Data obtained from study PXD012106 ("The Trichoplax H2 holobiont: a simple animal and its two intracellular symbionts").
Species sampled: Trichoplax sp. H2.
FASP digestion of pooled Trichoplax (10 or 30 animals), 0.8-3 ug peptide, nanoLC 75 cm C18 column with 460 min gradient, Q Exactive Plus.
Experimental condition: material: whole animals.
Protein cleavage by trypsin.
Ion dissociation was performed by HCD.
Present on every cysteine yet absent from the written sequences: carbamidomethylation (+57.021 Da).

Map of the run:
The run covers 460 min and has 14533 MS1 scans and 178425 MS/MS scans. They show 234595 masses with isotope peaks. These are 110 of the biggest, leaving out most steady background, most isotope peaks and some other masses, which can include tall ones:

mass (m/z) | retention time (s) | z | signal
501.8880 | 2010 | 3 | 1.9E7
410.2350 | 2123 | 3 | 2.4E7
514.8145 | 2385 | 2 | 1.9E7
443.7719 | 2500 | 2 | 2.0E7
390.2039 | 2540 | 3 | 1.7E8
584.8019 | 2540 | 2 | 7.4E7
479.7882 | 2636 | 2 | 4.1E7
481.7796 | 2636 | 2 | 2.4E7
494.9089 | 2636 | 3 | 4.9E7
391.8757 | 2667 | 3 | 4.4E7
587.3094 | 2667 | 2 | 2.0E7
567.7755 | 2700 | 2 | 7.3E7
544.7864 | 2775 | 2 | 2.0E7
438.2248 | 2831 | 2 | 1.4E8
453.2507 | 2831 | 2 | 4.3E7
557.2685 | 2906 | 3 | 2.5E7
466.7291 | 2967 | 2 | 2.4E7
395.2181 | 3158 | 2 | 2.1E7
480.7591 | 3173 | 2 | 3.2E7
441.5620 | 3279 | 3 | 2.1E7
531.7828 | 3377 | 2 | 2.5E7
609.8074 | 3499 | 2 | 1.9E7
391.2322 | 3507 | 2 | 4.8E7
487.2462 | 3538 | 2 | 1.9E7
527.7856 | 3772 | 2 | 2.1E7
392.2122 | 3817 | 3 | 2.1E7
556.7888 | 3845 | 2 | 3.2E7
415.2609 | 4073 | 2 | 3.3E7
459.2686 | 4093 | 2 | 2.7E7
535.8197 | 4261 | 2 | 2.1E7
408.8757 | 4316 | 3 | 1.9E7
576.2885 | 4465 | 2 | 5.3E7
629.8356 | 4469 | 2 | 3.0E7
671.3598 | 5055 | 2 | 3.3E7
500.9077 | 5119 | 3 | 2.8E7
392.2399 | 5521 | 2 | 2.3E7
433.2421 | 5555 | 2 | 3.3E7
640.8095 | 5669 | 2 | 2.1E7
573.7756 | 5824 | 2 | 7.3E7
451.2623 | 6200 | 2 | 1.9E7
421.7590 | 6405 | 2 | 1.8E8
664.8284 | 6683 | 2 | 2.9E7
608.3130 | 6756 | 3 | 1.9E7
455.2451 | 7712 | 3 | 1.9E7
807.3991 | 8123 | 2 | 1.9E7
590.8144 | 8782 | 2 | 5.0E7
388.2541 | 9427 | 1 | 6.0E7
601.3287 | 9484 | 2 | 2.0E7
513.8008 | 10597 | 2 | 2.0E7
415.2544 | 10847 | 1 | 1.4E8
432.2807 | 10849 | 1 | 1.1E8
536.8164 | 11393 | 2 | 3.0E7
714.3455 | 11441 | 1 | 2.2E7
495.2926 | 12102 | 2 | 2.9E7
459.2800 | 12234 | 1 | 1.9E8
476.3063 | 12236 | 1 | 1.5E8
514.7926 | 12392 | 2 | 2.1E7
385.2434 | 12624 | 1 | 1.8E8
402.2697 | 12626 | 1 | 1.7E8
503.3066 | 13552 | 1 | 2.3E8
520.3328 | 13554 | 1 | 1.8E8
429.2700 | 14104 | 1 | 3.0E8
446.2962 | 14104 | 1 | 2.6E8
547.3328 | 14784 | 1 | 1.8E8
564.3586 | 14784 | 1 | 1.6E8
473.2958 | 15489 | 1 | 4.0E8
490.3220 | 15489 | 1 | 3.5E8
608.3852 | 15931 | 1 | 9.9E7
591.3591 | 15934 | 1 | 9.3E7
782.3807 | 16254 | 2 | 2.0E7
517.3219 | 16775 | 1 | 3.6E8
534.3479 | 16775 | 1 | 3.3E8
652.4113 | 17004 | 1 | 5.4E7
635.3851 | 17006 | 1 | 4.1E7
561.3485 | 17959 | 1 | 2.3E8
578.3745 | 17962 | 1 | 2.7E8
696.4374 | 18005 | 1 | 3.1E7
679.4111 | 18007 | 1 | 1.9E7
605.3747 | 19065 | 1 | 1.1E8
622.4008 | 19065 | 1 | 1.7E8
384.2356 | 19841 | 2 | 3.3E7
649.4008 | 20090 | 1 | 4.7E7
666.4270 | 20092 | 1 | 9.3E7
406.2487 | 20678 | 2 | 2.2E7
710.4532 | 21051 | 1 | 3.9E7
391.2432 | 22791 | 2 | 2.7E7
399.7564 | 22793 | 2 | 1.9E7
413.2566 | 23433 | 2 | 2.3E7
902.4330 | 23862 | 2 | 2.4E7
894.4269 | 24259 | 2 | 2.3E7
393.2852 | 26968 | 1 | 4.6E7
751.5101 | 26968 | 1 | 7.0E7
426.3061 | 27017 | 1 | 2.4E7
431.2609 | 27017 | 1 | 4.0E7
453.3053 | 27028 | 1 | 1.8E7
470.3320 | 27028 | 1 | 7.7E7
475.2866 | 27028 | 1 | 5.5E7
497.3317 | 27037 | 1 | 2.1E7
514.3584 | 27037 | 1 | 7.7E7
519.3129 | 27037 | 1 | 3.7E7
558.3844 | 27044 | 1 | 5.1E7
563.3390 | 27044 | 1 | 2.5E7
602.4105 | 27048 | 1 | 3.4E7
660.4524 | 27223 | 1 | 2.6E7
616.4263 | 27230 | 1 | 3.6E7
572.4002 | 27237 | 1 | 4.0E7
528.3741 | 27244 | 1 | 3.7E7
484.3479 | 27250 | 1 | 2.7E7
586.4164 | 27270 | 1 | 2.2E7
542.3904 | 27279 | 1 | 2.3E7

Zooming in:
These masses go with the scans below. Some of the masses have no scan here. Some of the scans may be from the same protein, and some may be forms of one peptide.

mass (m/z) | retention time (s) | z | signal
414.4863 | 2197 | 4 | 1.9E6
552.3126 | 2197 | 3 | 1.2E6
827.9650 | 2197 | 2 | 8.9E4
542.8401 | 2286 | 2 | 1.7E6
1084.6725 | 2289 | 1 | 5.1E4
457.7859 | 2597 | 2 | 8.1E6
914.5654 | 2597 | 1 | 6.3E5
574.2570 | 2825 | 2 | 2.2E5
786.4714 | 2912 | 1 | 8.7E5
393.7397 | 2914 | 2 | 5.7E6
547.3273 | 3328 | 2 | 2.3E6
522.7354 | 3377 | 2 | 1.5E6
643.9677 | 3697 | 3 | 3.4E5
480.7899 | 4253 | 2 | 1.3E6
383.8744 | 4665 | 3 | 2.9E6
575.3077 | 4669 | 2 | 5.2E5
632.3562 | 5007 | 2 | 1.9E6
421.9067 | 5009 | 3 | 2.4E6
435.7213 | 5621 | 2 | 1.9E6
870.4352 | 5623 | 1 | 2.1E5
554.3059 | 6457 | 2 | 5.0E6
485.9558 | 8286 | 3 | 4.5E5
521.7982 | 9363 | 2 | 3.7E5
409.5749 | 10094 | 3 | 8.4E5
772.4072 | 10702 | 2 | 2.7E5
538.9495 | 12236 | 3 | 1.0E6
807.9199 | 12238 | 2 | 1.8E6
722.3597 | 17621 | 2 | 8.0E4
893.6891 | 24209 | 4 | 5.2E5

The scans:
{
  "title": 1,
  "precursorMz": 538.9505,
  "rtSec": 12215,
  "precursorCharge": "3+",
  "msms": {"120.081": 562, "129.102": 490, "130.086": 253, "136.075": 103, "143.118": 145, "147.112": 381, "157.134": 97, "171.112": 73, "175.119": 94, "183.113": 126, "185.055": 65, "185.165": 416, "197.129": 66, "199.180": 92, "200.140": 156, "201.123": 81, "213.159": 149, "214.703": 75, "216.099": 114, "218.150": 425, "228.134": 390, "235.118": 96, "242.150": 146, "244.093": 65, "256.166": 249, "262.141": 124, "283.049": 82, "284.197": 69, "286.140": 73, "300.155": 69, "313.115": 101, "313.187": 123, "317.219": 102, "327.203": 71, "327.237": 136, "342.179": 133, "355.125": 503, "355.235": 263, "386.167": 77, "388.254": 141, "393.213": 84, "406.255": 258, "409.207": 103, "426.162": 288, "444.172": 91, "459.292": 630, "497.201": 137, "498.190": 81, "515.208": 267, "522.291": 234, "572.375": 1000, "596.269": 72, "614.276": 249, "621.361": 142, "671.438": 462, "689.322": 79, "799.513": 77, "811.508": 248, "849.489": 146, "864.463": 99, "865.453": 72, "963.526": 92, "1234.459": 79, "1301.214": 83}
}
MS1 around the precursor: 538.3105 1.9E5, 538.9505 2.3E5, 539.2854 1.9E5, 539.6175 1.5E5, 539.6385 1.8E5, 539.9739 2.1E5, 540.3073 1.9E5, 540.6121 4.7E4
Top candidate: EDQAAVDSQVIAAVAK
Reliability: 0.99
Other possibilities: none found
From: Large ribosomal subunit protein eL6 (TRIADDRAFT_37142, B3RMU2, Trichoplax adhaerens)
Ion assignments:
129.102	y1-H2O
130.086	y1-NH3
143.118	AV-CO internal
147.112	y1
171.112	AV internal
185.165	VI-CO internal
200.140	y2-H2O
201.123	y2-NH3
213.159	VI internal
216.099	SQ internal
218.150	y2
242.150	AAV internal
244.093	DQ internal
256.166	IAA internal
284.197	VIA internal
286.140	AVD internal
313.187	AAVA internal
317.219	y3
355.125	b3-H2O
355.235	VIAA internal
386.167	DQAA internal
388.254	y4
426.162	b4-H2O
444.172	b4
459.292	y5
497.201	b5-H2O
515.208	b5
572.375	y6
596.269	b6-H2O
614.276	b6
671.438	y7
Further peaks fit a co-eluting peptide: LNNLVLFDK [z=2] - b2 228.134, y2 262.141, b3 342.179, y3 409.207, y4 522.291, y5 621.361

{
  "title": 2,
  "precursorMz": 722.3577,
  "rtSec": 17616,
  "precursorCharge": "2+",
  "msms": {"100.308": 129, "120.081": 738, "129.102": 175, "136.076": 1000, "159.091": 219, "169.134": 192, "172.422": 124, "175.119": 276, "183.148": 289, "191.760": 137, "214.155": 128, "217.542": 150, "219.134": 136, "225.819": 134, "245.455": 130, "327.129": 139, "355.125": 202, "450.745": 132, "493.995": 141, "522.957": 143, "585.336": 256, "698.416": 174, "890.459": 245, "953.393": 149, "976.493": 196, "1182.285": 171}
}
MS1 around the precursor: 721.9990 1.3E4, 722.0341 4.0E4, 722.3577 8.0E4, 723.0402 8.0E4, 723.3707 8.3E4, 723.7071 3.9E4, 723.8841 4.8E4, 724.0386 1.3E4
Top candidate: [Gln->pyro-Glu]-QNEIYDIPEAIR
Reliability: 0.90
Other possibilities: none found
From: Leucine-rich repeat-containing protein 1 (TrispH2_005790, A0ACD6BAH4, Trichoplax sp.)
Ion assignments:
136.076	imm Y
175.119	y1
327.129	a3
355.125	b3
585.336	y5
698.416	y6
976.493	y8

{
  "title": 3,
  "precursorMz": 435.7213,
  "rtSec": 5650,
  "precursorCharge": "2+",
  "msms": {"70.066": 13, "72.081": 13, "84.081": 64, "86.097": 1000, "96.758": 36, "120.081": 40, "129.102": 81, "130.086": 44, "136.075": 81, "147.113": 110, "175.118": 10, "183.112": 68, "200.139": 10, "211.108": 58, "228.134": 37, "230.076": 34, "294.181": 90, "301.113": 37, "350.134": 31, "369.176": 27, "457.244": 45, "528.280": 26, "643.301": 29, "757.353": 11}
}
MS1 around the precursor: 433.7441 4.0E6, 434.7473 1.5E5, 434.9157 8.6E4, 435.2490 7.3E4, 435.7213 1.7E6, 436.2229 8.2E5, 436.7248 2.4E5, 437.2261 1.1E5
Top candidate: LNDAYFK
Reliability: 0.99
Other possibilities: none found
From: Large ribosomal subunit protein eL6 (TRIADDRAFT_37142, B3RMU2, Trichoplax adhaerens)
Ion assignments:
84.081	imm K-NH3
86.097	imm L/I
120.081	imm F
129.102	y1-H2O
130.086	y1-NH3
136.075	imm Y
147.113	y1
200.139	a2
211.108	b2-NH3
228.134	b2
230.076	ND internal
294.181	y2
301.113	NDA internal
350.134	DAY internal
457.244	y3
528.280	y4
643.301	y5
757.353	y6

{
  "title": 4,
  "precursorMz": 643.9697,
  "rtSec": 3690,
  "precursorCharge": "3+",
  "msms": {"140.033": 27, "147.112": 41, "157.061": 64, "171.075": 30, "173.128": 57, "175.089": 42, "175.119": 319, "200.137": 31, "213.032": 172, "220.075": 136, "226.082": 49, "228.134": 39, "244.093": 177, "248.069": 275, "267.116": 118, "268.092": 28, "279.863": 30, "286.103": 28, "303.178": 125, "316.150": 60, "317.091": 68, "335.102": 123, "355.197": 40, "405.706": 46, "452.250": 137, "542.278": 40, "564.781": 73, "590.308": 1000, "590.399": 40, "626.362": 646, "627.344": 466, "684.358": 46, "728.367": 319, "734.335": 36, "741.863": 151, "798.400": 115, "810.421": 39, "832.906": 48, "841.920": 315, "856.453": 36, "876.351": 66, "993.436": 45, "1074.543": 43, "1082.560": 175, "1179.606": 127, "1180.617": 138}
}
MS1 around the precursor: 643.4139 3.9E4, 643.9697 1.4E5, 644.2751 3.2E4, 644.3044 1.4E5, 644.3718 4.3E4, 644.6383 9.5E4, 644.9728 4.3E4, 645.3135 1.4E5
Top candidate: SCSLDSTPPEKPAQEQR
Reliability: 0.99
Other possibilities: none found
From: Leucine-rich repeat-containing protein 1 (TrispH2_005790, A0ACD6BAH4, Trichoplax sp.)
Ion assignments:
175.119	y1
220.075	a2
248.069	b2
303.178	y2
316.150	SLD internal
317.091	b3-H2O
335.102	b3
355.197	PEK internal
452.250	PPEK internal
590.308	y10^2
684.358	y12^2
728.367	y6
741.863	y13^2
798.400	y14^2
832.906	y15-H2O^2
841.920	y15^2
856.453	y7
1082.560	y9
1179.606	y10
1180.617	y10+i

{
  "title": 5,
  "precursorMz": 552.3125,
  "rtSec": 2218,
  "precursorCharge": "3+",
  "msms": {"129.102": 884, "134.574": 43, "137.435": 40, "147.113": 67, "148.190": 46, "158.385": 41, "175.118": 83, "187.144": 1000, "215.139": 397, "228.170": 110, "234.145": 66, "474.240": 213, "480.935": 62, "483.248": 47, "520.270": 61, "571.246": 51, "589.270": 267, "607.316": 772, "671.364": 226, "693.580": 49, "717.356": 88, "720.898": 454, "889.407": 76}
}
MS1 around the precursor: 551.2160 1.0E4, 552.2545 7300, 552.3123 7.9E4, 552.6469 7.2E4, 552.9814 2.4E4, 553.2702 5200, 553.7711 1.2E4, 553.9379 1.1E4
Top candidate: TIVKPVKGDKN[Deamidated]GNQR
Reliability: 0.99
Other possibilities: none found
From: Large ribosomal subunit protein eL6 (TRIADDRAFT_37142, B3RMU2, Trichoplax adhaerens)
Ion assignments:
175.118	y1
187.144	a2
215.139	b2
228.170	VK internal
474.240	y4
480.935	y13^3
589.270	y5
607.316	y11^2
671.364	y12^2
717.356	y6
720.898	y13^2
889.407	y8

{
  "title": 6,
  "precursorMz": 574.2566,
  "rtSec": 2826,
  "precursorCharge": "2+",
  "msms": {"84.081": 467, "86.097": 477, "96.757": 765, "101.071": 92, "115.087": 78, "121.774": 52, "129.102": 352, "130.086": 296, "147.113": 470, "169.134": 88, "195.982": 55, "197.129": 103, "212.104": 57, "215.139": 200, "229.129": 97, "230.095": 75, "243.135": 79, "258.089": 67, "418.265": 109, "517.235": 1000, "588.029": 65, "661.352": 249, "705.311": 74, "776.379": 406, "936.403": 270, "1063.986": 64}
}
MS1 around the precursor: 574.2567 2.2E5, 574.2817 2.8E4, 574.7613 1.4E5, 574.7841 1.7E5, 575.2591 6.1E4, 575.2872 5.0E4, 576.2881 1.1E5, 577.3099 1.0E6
Top candidate: GGPCDNEGTLK
Reliability: 0.99
Other possibilities: none found
From: Leucine-rich repeat-containing protein 1 (TrispH2_005790, A0ACD6BAH4, Trichoplax sp.)
Ion assignments:
84.081	imm K-NH3
86.097	imm L/I
129.102	y1-H2O
130.086	y1-NH3
147.113	y1
197.129	TL-H2O internal
212.104	b3
215.139	TL internal
230.095	PC-CO internal
258.089	PC internal
418.265	y4
517.235	y9^2
661.352	y6
776.379	y7
936.403	y8

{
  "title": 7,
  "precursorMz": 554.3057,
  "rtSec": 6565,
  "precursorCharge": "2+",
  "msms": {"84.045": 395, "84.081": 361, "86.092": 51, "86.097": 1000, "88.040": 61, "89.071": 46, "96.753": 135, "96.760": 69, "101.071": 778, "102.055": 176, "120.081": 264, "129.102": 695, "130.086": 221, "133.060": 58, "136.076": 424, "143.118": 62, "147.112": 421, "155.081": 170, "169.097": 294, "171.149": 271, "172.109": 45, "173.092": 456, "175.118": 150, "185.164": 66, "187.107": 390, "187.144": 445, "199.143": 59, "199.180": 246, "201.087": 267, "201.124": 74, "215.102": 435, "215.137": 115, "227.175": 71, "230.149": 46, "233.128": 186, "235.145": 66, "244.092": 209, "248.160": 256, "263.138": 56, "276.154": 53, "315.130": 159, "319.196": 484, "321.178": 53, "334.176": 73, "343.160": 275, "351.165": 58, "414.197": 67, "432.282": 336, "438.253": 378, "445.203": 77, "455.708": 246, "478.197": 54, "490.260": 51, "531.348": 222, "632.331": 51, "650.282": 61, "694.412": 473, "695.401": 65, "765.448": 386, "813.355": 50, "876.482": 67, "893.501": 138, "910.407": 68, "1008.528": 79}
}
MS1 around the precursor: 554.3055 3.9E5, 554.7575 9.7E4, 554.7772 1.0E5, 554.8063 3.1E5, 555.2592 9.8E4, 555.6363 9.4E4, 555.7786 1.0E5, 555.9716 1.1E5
Top candidate: VDQAYVIATK
Reliability: 0.99
Other possibilities: none found
From: Large ribosomal subunit protein eL6 (TRIADDRAFT_37142, B3RMU2, Trichoplax adhaerens)
Ion assignments:
84.045	imm Q-NH3
84.081	imm K-NH3
86.097	imm L/I
88.040	imm D
101.071	imm Q
129.102	y1-H2O
130.086	y1-NH3
136.076	imm Y
147.112	y1
155.081	AT-H2O internal
173.092	AT internal
187.107	a2
215.102	b2
230.149	y2-H2O
235.145	YV-CO internal
244.092	DQ internal
248.160	y2
263.138	YV internal
315.130	DQA internal
319.196	y3
334.176	AYV internal
343.160	b3
414.197	b4
432.282	y4
438.253	y8-H2O^2
531.348	y5
694.412	y6
765.448	y7
876.482	y8-NH3
893.501	y8
1008.528	y9

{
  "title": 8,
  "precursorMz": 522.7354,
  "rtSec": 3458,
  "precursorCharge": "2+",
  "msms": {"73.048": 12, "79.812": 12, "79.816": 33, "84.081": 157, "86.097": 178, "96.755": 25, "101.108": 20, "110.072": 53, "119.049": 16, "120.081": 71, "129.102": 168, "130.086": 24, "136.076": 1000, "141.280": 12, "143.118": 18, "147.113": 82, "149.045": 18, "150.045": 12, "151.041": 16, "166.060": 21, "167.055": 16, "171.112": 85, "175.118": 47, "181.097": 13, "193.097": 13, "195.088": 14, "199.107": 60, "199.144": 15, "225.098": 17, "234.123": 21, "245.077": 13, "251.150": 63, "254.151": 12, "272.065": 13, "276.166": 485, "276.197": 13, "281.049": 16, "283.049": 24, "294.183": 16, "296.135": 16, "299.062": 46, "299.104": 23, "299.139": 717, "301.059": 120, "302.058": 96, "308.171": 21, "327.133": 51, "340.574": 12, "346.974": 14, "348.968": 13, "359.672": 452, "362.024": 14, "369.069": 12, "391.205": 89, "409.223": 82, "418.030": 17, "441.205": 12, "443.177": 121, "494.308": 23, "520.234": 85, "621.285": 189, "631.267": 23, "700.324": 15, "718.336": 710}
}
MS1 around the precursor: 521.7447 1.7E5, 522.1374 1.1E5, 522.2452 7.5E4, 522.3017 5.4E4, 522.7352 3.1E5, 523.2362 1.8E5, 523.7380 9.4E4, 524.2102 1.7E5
Top candidate: YYPTEDTR
Reliability: 0.99
Other possibilities: none found
From: Large ribosomal subunit protein eL6 (TRIADDRAFT_37142, B3RMU2, Trichoplax adhaerens)
Ion assignments:
136.076	imm Y
171.112	PT-CO internal
175.118	y1
181.097	PT-H2O internal
199.107	PT internal
245.077	ED internal
276.166	y2
299.139	a2
327.133	b2
359.672	y6^2
441.205	y7^2
443.177	PTED internal
520.234	y4
621.285	y5
700.324	y6-H2O
718.336	y6

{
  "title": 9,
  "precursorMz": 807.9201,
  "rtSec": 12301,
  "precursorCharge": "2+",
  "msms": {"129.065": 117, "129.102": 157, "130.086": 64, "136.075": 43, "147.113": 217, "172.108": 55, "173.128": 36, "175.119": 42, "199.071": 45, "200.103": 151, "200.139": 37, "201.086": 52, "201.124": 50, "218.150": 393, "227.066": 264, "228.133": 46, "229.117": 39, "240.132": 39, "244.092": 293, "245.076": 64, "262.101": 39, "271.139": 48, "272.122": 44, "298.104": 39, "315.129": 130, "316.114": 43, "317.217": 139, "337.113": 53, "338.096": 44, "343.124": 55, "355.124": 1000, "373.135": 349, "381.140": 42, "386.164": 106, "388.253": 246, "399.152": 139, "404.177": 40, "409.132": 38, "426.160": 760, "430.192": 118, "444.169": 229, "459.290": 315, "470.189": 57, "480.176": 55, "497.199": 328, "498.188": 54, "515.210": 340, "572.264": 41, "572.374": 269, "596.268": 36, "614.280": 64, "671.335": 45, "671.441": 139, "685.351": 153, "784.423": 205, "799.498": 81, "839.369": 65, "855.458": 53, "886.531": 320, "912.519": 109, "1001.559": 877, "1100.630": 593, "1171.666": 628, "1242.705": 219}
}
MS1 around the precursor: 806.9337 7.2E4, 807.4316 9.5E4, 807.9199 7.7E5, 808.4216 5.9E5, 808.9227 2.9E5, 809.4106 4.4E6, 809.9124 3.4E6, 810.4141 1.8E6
Same neutral mass as scan 1, at another charge. Shared peaks include scan 1's b6, y1, y2, y3, y4, y5, y6 and y7.
Top candidate: EDQAAVDSQVIAAVAK
Reliability: 0.99
Other possibilities: none found
From: Large ribosomal subunit protein eL6 (TRIADDRAFT_37142, B3RMU2, Trichoplax adhaerens)
Ion assignments:
129.102	y1-H2O
130.086	y1-NH3
147.113	y1
172.108	QA-CO internal
200.103	QA internal
200.139	y2-H2O
201.124	y2-NH3
218.150	y2
227.066	b2-H2O
228.133	QV internal
244.092	DQ internal
245.076	b2
271.139	QAA internal
315.129	DQA internal
317.217	y3
355.124	b3-H2O
373.135	b3
386.164	DQAA internal
388.253	y4
426.160	b4-H2O
430.192	VDSQ internal
444.169	b4
459.290	y5
497.199	b5-H2O
498.188	b5-NH3
515.210	b5
572.374	y6
596.268	b6-H2O
614.280	b6
671.441	y7
799.498	y8
886.531	y9
1001.559	y10
1100.630	y11
1171.666	y12
1242.705	y13

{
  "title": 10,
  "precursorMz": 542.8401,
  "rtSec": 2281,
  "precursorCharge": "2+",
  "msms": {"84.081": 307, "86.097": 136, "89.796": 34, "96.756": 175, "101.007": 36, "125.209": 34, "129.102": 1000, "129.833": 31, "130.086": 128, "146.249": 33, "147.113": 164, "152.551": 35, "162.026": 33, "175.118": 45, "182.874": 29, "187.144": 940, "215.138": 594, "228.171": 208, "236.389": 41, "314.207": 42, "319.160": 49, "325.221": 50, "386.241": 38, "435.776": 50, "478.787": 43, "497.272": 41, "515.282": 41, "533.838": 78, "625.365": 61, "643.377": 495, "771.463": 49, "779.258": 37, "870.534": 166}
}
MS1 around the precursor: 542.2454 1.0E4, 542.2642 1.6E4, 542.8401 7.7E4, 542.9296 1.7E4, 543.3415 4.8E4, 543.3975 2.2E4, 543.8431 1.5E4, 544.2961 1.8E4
Against scan 5, this peptide measures about 570.25 Da lighter. Shared peaks include scan 5's b2. Moved by the same mass, divided by the ion's charge: that scan's y8 to 319.160 (y3 here), y12^2 to 386.241 (y7^2 here), y13^2 to 435.776 (y8^2 here).
Top candidate: TIVKPVKGDK
Reliability: 0.99
Other possibilities: none found
From: Large ribosomal subunit protein eL6 (TRIADDRAFT_37142, B3RMU2, Trichoplax adhaerens)
Ion assignments:
84.081	imm K-NH3
86.097	imm L/I
129.102	y1-H2O
130.086	y1-NH3
147.113	y1
187.144	a2
215.138	b2
228.171	VK internal
314.207	b3
319.160	y3
325.221	VKP internal
386.241	y7^2
435.776	y8^2
497.272	PVKGD internal
533.838	p-H2O^2
625.365	y6-H2O
643.377	y6
771.463	y7
870.534	y8

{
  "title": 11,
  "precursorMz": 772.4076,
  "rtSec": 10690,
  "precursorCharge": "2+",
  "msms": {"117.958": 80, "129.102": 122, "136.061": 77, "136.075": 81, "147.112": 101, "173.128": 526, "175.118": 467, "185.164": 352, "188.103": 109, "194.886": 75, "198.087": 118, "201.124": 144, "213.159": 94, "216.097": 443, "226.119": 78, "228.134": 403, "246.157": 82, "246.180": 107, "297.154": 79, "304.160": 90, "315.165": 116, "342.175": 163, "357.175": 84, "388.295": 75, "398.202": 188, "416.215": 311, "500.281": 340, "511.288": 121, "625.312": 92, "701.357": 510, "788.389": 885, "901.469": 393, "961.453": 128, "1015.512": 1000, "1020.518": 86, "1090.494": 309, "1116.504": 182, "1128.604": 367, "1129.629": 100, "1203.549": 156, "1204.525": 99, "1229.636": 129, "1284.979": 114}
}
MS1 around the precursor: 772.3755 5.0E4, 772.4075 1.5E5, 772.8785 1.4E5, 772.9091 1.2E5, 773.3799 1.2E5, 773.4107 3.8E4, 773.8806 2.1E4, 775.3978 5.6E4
Top candidate: SLNTLNLSSNPVER
Reliability: 0.99
Other possibilities: none found
From: Leucine-rich repeat-containing protein 1 (TrispH2_005790, A0ACD6BAH4, Trichoplax sp.)
Ion assignments:
173.128	a2
175.118	y1
188.103	NT-CO internal
198.087	NT-H2O internal
201.124	b2
216.097	NT internal
228.134	LN internal
297.154	b3-H2O
304.160	y2
315.165	b3
398.202	b4-H2O
416.215	b4
500.281	y4
511.288	b5-H2O
701.357	y6
788.389	y7
901.469	y8
1015.512	y9
1128.604	y10
1229.636	y11

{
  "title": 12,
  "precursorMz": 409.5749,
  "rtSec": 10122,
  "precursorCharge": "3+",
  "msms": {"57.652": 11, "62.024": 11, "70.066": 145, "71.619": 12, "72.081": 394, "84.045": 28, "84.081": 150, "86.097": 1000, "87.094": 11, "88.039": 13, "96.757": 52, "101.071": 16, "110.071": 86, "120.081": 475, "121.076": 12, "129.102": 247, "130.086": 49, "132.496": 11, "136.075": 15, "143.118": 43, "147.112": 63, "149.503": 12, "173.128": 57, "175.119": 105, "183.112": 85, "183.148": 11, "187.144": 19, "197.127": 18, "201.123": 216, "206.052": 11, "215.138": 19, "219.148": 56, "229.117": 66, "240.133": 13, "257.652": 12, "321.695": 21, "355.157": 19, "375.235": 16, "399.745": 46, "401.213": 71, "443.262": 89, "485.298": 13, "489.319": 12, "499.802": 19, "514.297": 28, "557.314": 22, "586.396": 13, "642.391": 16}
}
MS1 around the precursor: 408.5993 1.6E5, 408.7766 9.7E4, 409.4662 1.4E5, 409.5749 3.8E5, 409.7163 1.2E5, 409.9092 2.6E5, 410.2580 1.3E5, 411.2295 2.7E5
Top candidate: LDISGVKLPER
Reliability: 0.99
Other possibilities: none found
From: Large ribosomal subunit protein eL6 (TRIADDRAFT_37142, B3RMU2, Trichoplax adhaerens)
Ion assignments:
70.066	imm P
72.081	imm V
84.045	imm E-H2O
84.081	imm K-NH3
86.097	imm L/I
88.039	imm D
175.119	y1
201.123	a2
229.117	b2
257.652	y4^2
321.695	y5^2
399.745	y7^2
401.213	y3
443.262	y8^2
499.802	y9^2
514.297	y4
557.314	y10^2
642.391	y5

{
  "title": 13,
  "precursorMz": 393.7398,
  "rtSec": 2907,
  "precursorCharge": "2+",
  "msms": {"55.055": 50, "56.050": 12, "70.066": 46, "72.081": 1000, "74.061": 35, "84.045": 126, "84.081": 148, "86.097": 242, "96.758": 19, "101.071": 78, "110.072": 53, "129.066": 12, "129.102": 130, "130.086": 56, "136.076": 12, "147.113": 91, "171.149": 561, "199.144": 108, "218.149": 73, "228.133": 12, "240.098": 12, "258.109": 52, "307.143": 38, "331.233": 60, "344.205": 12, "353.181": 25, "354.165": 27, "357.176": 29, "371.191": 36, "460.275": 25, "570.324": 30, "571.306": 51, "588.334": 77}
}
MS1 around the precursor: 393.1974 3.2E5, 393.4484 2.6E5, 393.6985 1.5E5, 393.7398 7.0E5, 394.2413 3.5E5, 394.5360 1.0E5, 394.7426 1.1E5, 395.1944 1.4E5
Top candidate: VVQEIAK
Reliability: 0.99
Other possibilities: none found
From: Large ribosomal subunit protein eL6 (TRIADDRAFT_37142, B3RMU2, Trichoplax adhaerens)
Ion assignments:
72.081	imm V
84.045	imm E-H2O
84.081	imm K-NH3
86.097	imm L/I
101.071	imm Q
129.102	y1-H2O
130.086	y1-NH3
147.113	y1
171.149	a2
199.144	b2
218.149	y2
228.133	VQ internal
240.098	QE-H2O internal
258.109	QE internal
331.233	y3
344.205	y6^2
353.181	QEI-H2O internal
357.176	VQE internal
371.191	QEI internal
460.275	y4
570.324	y5-H2O
571.306	y5-NH3
588.334	y5

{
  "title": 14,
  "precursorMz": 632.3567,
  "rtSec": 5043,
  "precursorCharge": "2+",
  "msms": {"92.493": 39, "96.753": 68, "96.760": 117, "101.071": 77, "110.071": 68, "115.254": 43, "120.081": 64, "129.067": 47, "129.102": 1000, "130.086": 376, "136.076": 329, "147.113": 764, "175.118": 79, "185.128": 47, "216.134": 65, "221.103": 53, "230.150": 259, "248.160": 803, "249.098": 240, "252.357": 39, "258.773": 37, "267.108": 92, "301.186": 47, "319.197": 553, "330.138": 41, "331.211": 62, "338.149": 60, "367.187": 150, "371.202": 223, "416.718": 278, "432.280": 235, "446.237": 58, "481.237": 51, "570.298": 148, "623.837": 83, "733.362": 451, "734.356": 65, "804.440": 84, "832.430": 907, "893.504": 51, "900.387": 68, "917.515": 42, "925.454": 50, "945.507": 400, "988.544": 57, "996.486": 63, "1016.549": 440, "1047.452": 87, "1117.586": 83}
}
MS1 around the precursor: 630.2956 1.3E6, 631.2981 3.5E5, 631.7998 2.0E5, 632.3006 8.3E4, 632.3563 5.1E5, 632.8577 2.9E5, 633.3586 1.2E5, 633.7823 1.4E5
Against scan 7, the neutral mass is about 156.10 Da heavier. Shared peaks include that scan's y1, y2, y3, y4 and y8. Shifted by that mass: scan 7's b2 to 371.202 (b3 here), b4 to 570.298 (b5 here).
Top candidate: RVDQAYVIATK
Reliability: 0.99
Other possibilities: none found
From: Large ribosomal subunit protein eL6 (TRIADDRAFT_37142, B3RMU2, Trichoplax adhaerens)
Ion assignments:
101.071	imm Q
129.102	y1-H2O
130.086	y1-NH3
136.076	imm Y
147.113	y1
185.128	IA internal
230.150	y2-H2O
248.160	y2
301.186	y3-H2O
319.197	y3
367.187	b6^2
371.202	b3
416.718	b7^2
432.280	y4
570.298	b5
623.837	p-NH3^2
733.362	b6
832.430	b7
893.504	y8
917.515	a8
945.507	b8
1016.549	b9
1117.586	b10

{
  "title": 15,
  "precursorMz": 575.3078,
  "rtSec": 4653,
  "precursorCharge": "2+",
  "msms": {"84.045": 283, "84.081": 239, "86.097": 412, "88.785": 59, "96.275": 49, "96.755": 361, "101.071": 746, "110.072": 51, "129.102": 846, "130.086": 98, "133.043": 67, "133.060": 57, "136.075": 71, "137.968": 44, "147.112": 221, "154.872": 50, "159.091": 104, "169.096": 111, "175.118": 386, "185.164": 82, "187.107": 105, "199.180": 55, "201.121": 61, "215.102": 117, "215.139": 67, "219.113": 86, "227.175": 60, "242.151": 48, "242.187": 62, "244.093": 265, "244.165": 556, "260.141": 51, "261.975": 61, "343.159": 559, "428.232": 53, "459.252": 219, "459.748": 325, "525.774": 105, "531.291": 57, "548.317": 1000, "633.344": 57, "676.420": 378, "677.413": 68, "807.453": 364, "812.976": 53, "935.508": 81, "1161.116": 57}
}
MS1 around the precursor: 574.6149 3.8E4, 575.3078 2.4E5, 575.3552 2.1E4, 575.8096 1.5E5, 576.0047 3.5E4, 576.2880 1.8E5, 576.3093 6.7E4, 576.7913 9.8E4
Top candidate: VDQMKPYLR
Reliability: 0.99
Other possibilities: none found
From: Large ribosomal subunit protein eL6 (TRIADDRAFT_37142, B3RMU2, Trichoplax adhaerens)
Ion assignments:
84.045	imm Q-NH3
84.081	imm K-NH3
86.097	imm L/I
101.071	imm Q
136.075	imm Y
175.118	y1
187.107	a2
215.102	b2
244.093	DQ internal
260.141	MK internal
343.159	b3
459.748	y7-NH3^2
525.774	y8^2
531.291	y4-NH3
548.317	y4
807.453	y6
935.508	y7

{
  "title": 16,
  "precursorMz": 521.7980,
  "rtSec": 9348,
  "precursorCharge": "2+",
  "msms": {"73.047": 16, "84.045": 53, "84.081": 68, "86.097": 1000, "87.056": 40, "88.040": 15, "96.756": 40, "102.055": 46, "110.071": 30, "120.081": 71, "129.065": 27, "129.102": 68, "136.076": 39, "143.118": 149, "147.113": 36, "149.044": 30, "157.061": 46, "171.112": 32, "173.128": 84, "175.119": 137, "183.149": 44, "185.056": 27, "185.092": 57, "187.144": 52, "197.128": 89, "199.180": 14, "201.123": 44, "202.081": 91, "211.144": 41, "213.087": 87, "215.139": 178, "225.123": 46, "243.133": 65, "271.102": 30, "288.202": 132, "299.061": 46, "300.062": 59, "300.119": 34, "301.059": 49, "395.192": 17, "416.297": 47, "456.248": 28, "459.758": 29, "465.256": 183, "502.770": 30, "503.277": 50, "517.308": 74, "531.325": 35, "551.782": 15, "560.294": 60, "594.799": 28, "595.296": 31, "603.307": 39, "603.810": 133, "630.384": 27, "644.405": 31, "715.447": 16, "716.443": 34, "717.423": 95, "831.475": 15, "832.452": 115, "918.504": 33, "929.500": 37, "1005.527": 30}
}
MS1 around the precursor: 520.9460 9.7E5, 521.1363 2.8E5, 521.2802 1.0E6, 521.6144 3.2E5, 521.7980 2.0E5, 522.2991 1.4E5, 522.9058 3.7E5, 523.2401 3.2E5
Top candidate: LPDSITQLR
Reliability: 0.99
Other possibilities: none found
From: Leucine-rich repeat-containing protein 1 (TrispH2_005790, A0ACD6BAH4, Trichoplax sp.)
Ion assignments:
84.045	imm Q-NH3
86.097	imm L/I
88.040	imm D
173.128	SI-CO internal
175.119	y1
183.149	a2
185.092	PD-CO internal
187.144	IT-CO internal
197.128	IT-H2O internal
201.123	SI internal
211.144	b2
213.087	PD internal
215.139	IT internal
288.202	y2
300.119	PDS internal
395.192	b4-H2O
456.248	y8-H2O^2
465.256	y8^2
517.308	y4
630.384	y5
717.423	y6
832.452	y7
929.500	y8

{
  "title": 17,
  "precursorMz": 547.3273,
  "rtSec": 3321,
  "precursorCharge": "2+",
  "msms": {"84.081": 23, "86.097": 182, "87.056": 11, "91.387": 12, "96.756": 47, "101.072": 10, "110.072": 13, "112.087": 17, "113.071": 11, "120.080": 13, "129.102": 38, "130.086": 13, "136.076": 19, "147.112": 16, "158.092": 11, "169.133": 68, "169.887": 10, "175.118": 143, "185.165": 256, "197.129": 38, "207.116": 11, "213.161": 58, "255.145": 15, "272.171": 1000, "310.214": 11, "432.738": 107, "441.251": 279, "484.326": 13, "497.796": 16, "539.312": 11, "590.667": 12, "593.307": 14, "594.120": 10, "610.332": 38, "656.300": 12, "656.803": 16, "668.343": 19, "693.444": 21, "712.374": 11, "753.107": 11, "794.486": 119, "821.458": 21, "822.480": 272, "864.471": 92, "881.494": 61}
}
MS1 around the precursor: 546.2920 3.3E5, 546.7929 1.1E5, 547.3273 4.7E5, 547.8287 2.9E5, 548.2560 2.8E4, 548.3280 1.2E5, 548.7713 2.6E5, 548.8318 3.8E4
Top candidate: VLPVQREPR
Reliability: 0.99
Other possibilities: none found
From: Large ribosomal subunit protein eL6 (TRIADDRAFT_37142, B3RMU2, Trichoplax adhaerens)
Ion assignments:
86.097	imm L/I
101.072	imm Q
112.087	imm R-NH3
158.092	y1-NH3
169.133	PV-CO internal
175.118	y1
185.165	a2
197.129	PV internal
213.161	b2
255.145	y2-NH3
272.171	y2
310.214	b3
432.738	y7-NH3^2
441.251	y7^2
497.796	y8^2
539.312	y4-H2O
610.332	PVQRE internal
668.343	y5-NH3
693.444	b6
794.486	a7
822.480	b7
864.471	y7-NH3
881.494	y7

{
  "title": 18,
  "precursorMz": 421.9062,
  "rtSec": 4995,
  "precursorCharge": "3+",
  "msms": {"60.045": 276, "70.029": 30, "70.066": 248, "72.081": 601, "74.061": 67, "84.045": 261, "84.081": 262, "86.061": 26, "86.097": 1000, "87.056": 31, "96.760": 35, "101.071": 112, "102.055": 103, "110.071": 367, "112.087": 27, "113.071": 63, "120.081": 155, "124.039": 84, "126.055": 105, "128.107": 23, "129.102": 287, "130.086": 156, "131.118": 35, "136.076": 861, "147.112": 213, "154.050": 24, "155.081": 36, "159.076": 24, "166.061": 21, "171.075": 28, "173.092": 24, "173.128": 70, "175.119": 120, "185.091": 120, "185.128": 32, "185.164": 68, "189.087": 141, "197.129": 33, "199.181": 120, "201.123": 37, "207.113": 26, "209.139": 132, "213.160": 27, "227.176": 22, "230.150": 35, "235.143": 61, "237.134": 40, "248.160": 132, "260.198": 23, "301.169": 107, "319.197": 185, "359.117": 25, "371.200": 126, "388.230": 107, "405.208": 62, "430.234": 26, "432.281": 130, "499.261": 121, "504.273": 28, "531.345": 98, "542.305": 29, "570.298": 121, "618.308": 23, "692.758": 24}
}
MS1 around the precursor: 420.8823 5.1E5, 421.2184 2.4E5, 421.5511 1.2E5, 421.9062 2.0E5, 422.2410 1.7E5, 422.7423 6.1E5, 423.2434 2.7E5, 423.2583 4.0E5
Same neutral mass as scan 14, in a different charge state. Shared peaks include that scan's b3, b5, y1, y2, y3 and y4.
Top candidate: RVDQAYVIATK
Reliability: 0.99
Other possibilities: none found
From: Large ribosomal subunit protein eL6 (TRIADDRAFT_37142, B3RMU2, Trichoplax adhaerens)
Ion assignments:
72.081	imm V
74.061	y1^2
84.045	imm Q-NH3
84.081	imm K-NH3
86.097	imm L/I
101.071	imm Q
112.087	imm R-NH3
120.081	b2-NH3^2
129.102	y1-H2O
130.086	y1-NH3
136.076	imm Y
147.112	y1
155.081	AT-H2O internal
173.092	AT internal
185.128	IA internal
185.164	VI-CO internal
213.160	VI internal
230.150	y2-H2O
248.160	y2
319.197	y3
371.200	b3
432.281	y4
499.261	b4
531.345	y5
542.305	a5
570.298	b5

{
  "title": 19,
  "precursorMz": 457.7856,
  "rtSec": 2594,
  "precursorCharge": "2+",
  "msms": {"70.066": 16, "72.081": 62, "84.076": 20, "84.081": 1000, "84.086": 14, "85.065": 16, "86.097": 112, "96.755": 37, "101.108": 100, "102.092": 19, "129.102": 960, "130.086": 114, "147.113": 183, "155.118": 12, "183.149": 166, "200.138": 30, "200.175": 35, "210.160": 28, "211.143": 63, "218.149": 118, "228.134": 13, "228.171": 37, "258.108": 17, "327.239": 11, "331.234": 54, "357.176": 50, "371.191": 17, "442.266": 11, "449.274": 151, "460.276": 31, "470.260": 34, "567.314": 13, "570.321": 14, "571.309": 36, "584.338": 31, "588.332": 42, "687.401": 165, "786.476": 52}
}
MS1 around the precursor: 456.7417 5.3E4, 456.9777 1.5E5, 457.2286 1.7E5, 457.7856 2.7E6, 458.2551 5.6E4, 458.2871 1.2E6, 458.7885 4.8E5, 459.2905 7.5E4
Relative to scan 13, this peptide measures about 128.09 Da heavier. Shared peaks include scan 13's y1, y2, y3, y4 and y5. Moved by the same mass: scan 13's b2 to 327.239 (b3 here).
Top candidate: KVVQEIAK
Reliability: 0.99
Other possibilities: none found
From: Large ribosomal subunit protein eL6 (TRIADDRAFT_37142, B3RMU2, Trichoplax adhaerens)
Ion assignments:
72.081	imm V
84.081	imm K-NH3
86.097	imm L/I
101.108	a1
129.102	y1-H2O
130.086	y1-NH3
147.113	y1
200.138	y2-H2O
200.175	a2
210.160	b2-H2O
211.143	b2-NH3
218.149	y2
228.171	b2
327.239	b3
331.234	y3
357.176	VQE internal
371.191	QEI internal
442.266	y4-H2O
449.274	p-NH3^2
460.276	y4
470.260	VQEI internal
567.314	b5-NH3
570.321	y5-H2O
571.309	y5-NH3
584.338	b5
588.332	y5
687.401	y6
786.476	y7

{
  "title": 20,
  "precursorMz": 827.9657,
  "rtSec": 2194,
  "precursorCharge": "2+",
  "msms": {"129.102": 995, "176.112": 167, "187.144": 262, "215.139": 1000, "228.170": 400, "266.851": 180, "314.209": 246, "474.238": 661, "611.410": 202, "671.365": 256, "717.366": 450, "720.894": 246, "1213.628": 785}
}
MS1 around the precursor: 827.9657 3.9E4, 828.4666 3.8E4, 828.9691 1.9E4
The same neutral mass as scan 5, at another charge and at about the same time. The peaks in common include scan 5's b2, y4, y6, y12^2 and y13^2.
Top candidate: TIVKPVKGDKN[Deamidated]GNQR
Reliability: 0.90
Other possibilities: none found
From: Large ribosomal subunit protein eL6 (TRIADDRAFT_37142, B3RMU2, Trichoplax adhaerens)
Ion assignments:
187.144	a2
215.139	b2
228.170	VK internal
314.209	b3
474.238	y4
671.365	y12^2
717.366	y6
720.894	y13^2
1213.628	y11

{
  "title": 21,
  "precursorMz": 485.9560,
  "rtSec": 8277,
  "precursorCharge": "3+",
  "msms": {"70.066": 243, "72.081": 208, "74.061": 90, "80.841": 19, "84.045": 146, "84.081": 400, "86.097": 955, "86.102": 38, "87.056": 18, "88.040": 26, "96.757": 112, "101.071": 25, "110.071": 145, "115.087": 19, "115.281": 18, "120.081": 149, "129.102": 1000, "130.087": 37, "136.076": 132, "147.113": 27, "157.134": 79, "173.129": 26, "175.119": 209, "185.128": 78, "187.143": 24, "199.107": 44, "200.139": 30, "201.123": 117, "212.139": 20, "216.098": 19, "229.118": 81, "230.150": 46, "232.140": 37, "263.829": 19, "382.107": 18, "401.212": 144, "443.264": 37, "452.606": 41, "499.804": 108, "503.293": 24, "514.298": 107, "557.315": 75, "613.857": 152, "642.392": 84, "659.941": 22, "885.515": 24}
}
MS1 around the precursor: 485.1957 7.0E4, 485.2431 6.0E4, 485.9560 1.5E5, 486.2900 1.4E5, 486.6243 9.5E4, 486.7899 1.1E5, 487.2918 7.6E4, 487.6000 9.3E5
Compared with scan 12, this peptide measures about 229.14 Da heavier. Shared peaks include that scan's y1, y3, y4, y5, y8^2, y9^2 and y10^2.
Top candidate: TKLDISGVKLPER
Reliability: 0.99
Other possibilities: none found
From: Large ribosomal subunit protein eL6 (TRIADDRAFT_37142, B3RMU2, Trichoplax adhaerens)
Ion assignments:
70.066	imm P
72.081	imm V
74.061	a1
84.045	imm E-H2O
84.081	imm K-NH3
86.097	imm L/I
88.040	imm D
173.129	IS-CO internal
175.119	y1
201.123	IS internal
212.139	b2-H2O
229.118	LD internal
230.150	b2
401.212	y3
443.264	y8^2
499.804	y9^2
514.298	y4
557.315	y10^2
613.857	y11^2
642.392	y5
885.515	y8

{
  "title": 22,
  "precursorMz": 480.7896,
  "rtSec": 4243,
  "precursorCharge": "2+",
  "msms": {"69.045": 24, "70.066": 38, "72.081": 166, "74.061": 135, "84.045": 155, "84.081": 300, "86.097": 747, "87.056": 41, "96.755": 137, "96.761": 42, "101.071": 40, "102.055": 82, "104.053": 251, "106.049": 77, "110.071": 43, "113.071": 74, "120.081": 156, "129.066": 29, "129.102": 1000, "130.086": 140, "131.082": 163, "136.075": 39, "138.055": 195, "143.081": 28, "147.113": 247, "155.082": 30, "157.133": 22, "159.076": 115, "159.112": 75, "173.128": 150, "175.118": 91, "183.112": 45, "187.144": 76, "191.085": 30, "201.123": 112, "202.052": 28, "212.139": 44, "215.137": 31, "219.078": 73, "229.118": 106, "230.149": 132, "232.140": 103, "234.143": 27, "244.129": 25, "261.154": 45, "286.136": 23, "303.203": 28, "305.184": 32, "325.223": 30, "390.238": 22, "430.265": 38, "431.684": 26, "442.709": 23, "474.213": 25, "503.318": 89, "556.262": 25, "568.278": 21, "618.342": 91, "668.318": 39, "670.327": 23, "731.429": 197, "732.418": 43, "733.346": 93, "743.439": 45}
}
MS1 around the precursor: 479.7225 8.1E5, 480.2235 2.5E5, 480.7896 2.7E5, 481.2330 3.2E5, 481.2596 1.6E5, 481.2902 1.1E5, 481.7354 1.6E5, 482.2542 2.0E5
Relative to scan 21, the neutral mass is about 495.28 Da lighter. Recurring here: that scan's b2. Shifted by that mass: scan 21's y5 to 147.113 (y1 here), y8 to 390.238 (y4 here).
Top candidate: TKLDISGVK
Reliability: 0.99
Other possibilities: none found
From: Large ribosomal subunit protein eL6 (TRIADDRAFT_37142, B3RMU2, Trichoplax adhaerens)
Ion assignments:
72.081	imm V
74.061	a1
84.081	imm K-NH3
86.097	imm L/I
129.102	y1-H2O
130.086	y1-NH3
147.113	y1
212.139	b2-H2O
230.149	b2
244.129	SGV internal
303.203	y3
325.223	b3-H2O
390.238	y4
430.265	y8^2
503.318	y5
618.342	y6
731.429	y7

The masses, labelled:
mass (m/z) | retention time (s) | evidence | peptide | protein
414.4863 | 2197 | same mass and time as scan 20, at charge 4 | TIVKPVKGDKN[Deamidated]GNQR | Large ribosomal subunit protein eL6 (B3RMU2)
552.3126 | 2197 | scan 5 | TIVKPVKGDKN[Deamidated]GNQR | Large ribosomal subunit protein eL6 (B3RMU2)
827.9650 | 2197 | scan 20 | TIVKPVKGDKN[Deamidated]GNQR | Large ribosomal subunit protein eL6 (B3RMU2)
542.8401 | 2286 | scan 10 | TIVKPVKGDK | Large ribosomal subunit protein eL6 (B3RMU2)
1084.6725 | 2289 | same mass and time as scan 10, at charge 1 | TIVKPVKGDK | Large ribosomal subunit protein eL6 (B3RMU2)
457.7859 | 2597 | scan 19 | KVVQEIAK | Large ribosomal subunit protein eL6 (B3RMU2)
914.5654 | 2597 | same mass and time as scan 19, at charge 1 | KVVQEIAK | Large ribosomal subunit protein eL6 (B3RMU2)
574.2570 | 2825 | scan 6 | GGPCDNEGTLK | Leucine-rich repeat-containing protein 1 (A0ACD6BAH4)
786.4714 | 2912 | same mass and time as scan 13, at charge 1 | VVQEIAK | Large ribosomal subunit protein eL6 (B3RMU2)
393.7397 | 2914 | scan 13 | VVQEIAK | Large ribosomal subunit protein eL6 (B3RMU2)
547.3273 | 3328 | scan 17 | VLPVQREPR | Large ribosomal subunit protein eL6 (B3RMU2)
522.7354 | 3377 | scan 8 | YYPTEDTR | Large ribosomal subunit protein eL6 (B3RMU2)
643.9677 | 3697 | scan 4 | SCSLDSTPPEKPAQEQR | Leucine-rich repeat-containing protein 1 (A0ACD6BAH4)
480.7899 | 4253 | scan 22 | TKLDISGVK | Large ribosomal subunit protein eL6 (B3RMU2)
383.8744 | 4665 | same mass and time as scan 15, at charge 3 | VDQMKPYLR | Large ribosomal subunit protein eL6 (B3RMU2)
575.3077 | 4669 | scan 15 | VDQMKPYLR | Large ribosomal subunit protein eL6 (B3RMU2)
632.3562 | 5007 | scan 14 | RVDQAYVIATK | Large ribosomal subunit protein eL6 (B3RMU2)
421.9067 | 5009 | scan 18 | RVDQAYVIATK | Large ribosomal subunit protein eL6 (B3RMU2)
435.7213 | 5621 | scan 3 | LNDAYFK | Large ribosomal subunit protein eL6 (B3RMU2)
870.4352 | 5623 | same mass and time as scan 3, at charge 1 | LNDAYFK | Large ribosomal subunit protein eL6 (B3RMU2)
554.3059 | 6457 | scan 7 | VDQAYVIATK | Large ribosomal subunit protein eL6 (B3RMU2)
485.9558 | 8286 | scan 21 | TKLDISGVKLPER | Large ribosomal subunit protein eL6 (B3RMU2)
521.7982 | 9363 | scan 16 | LPDSITQLR | Leucine-rich repeat-containing protein 1 (A0ACD6BAH4)
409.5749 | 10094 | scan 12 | LDISGVKLPER | Large ribosomal subunit protein eL6 (B3RMU2)
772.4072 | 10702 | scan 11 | SLNTLNLSSNPVER | Leucine-rich repeat-containing protein 1 (A0ACD6BAH4)
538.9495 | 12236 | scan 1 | EDQAAVDSQVIAAVAK | Large ribosomal subunit protein eL6 (B3RMU2)
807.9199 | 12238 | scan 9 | EDQAAVDSQVIAAVAK | Large ribosomal subunit protein eL6 (B3RMU2)
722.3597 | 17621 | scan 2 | [Gln->pyro-Glu]-QNEIYDIPEAIR | Leucine-rich repeat-containing protein 1 (A0ACD6BAH4)
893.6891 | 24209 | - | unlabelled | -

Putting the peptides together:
- Scans 1, 3, 5, 7, 8, 9, 10, 12, 13, 14, 15, 17, 18, 19, 20, 21 and 22: 14 peptides of Large ribosomal subunit protein eL6 (TRIADDRAFT_37142, B3RMU2, Trichoplax adhaerens). These scans cover residues 40-79, 141-171 and 199-223 of its 239 residues.
- Scans 2, 4, 6, 11 and 16: 5 peptides of Leucine-rich repeat-containing protein 1 (TrispH2_005790, A0ACD6BAH4, Trichoplax sp.). These scans cover residues 89-100, 104-126, 594-604 and 643-659 of its 1160 residues.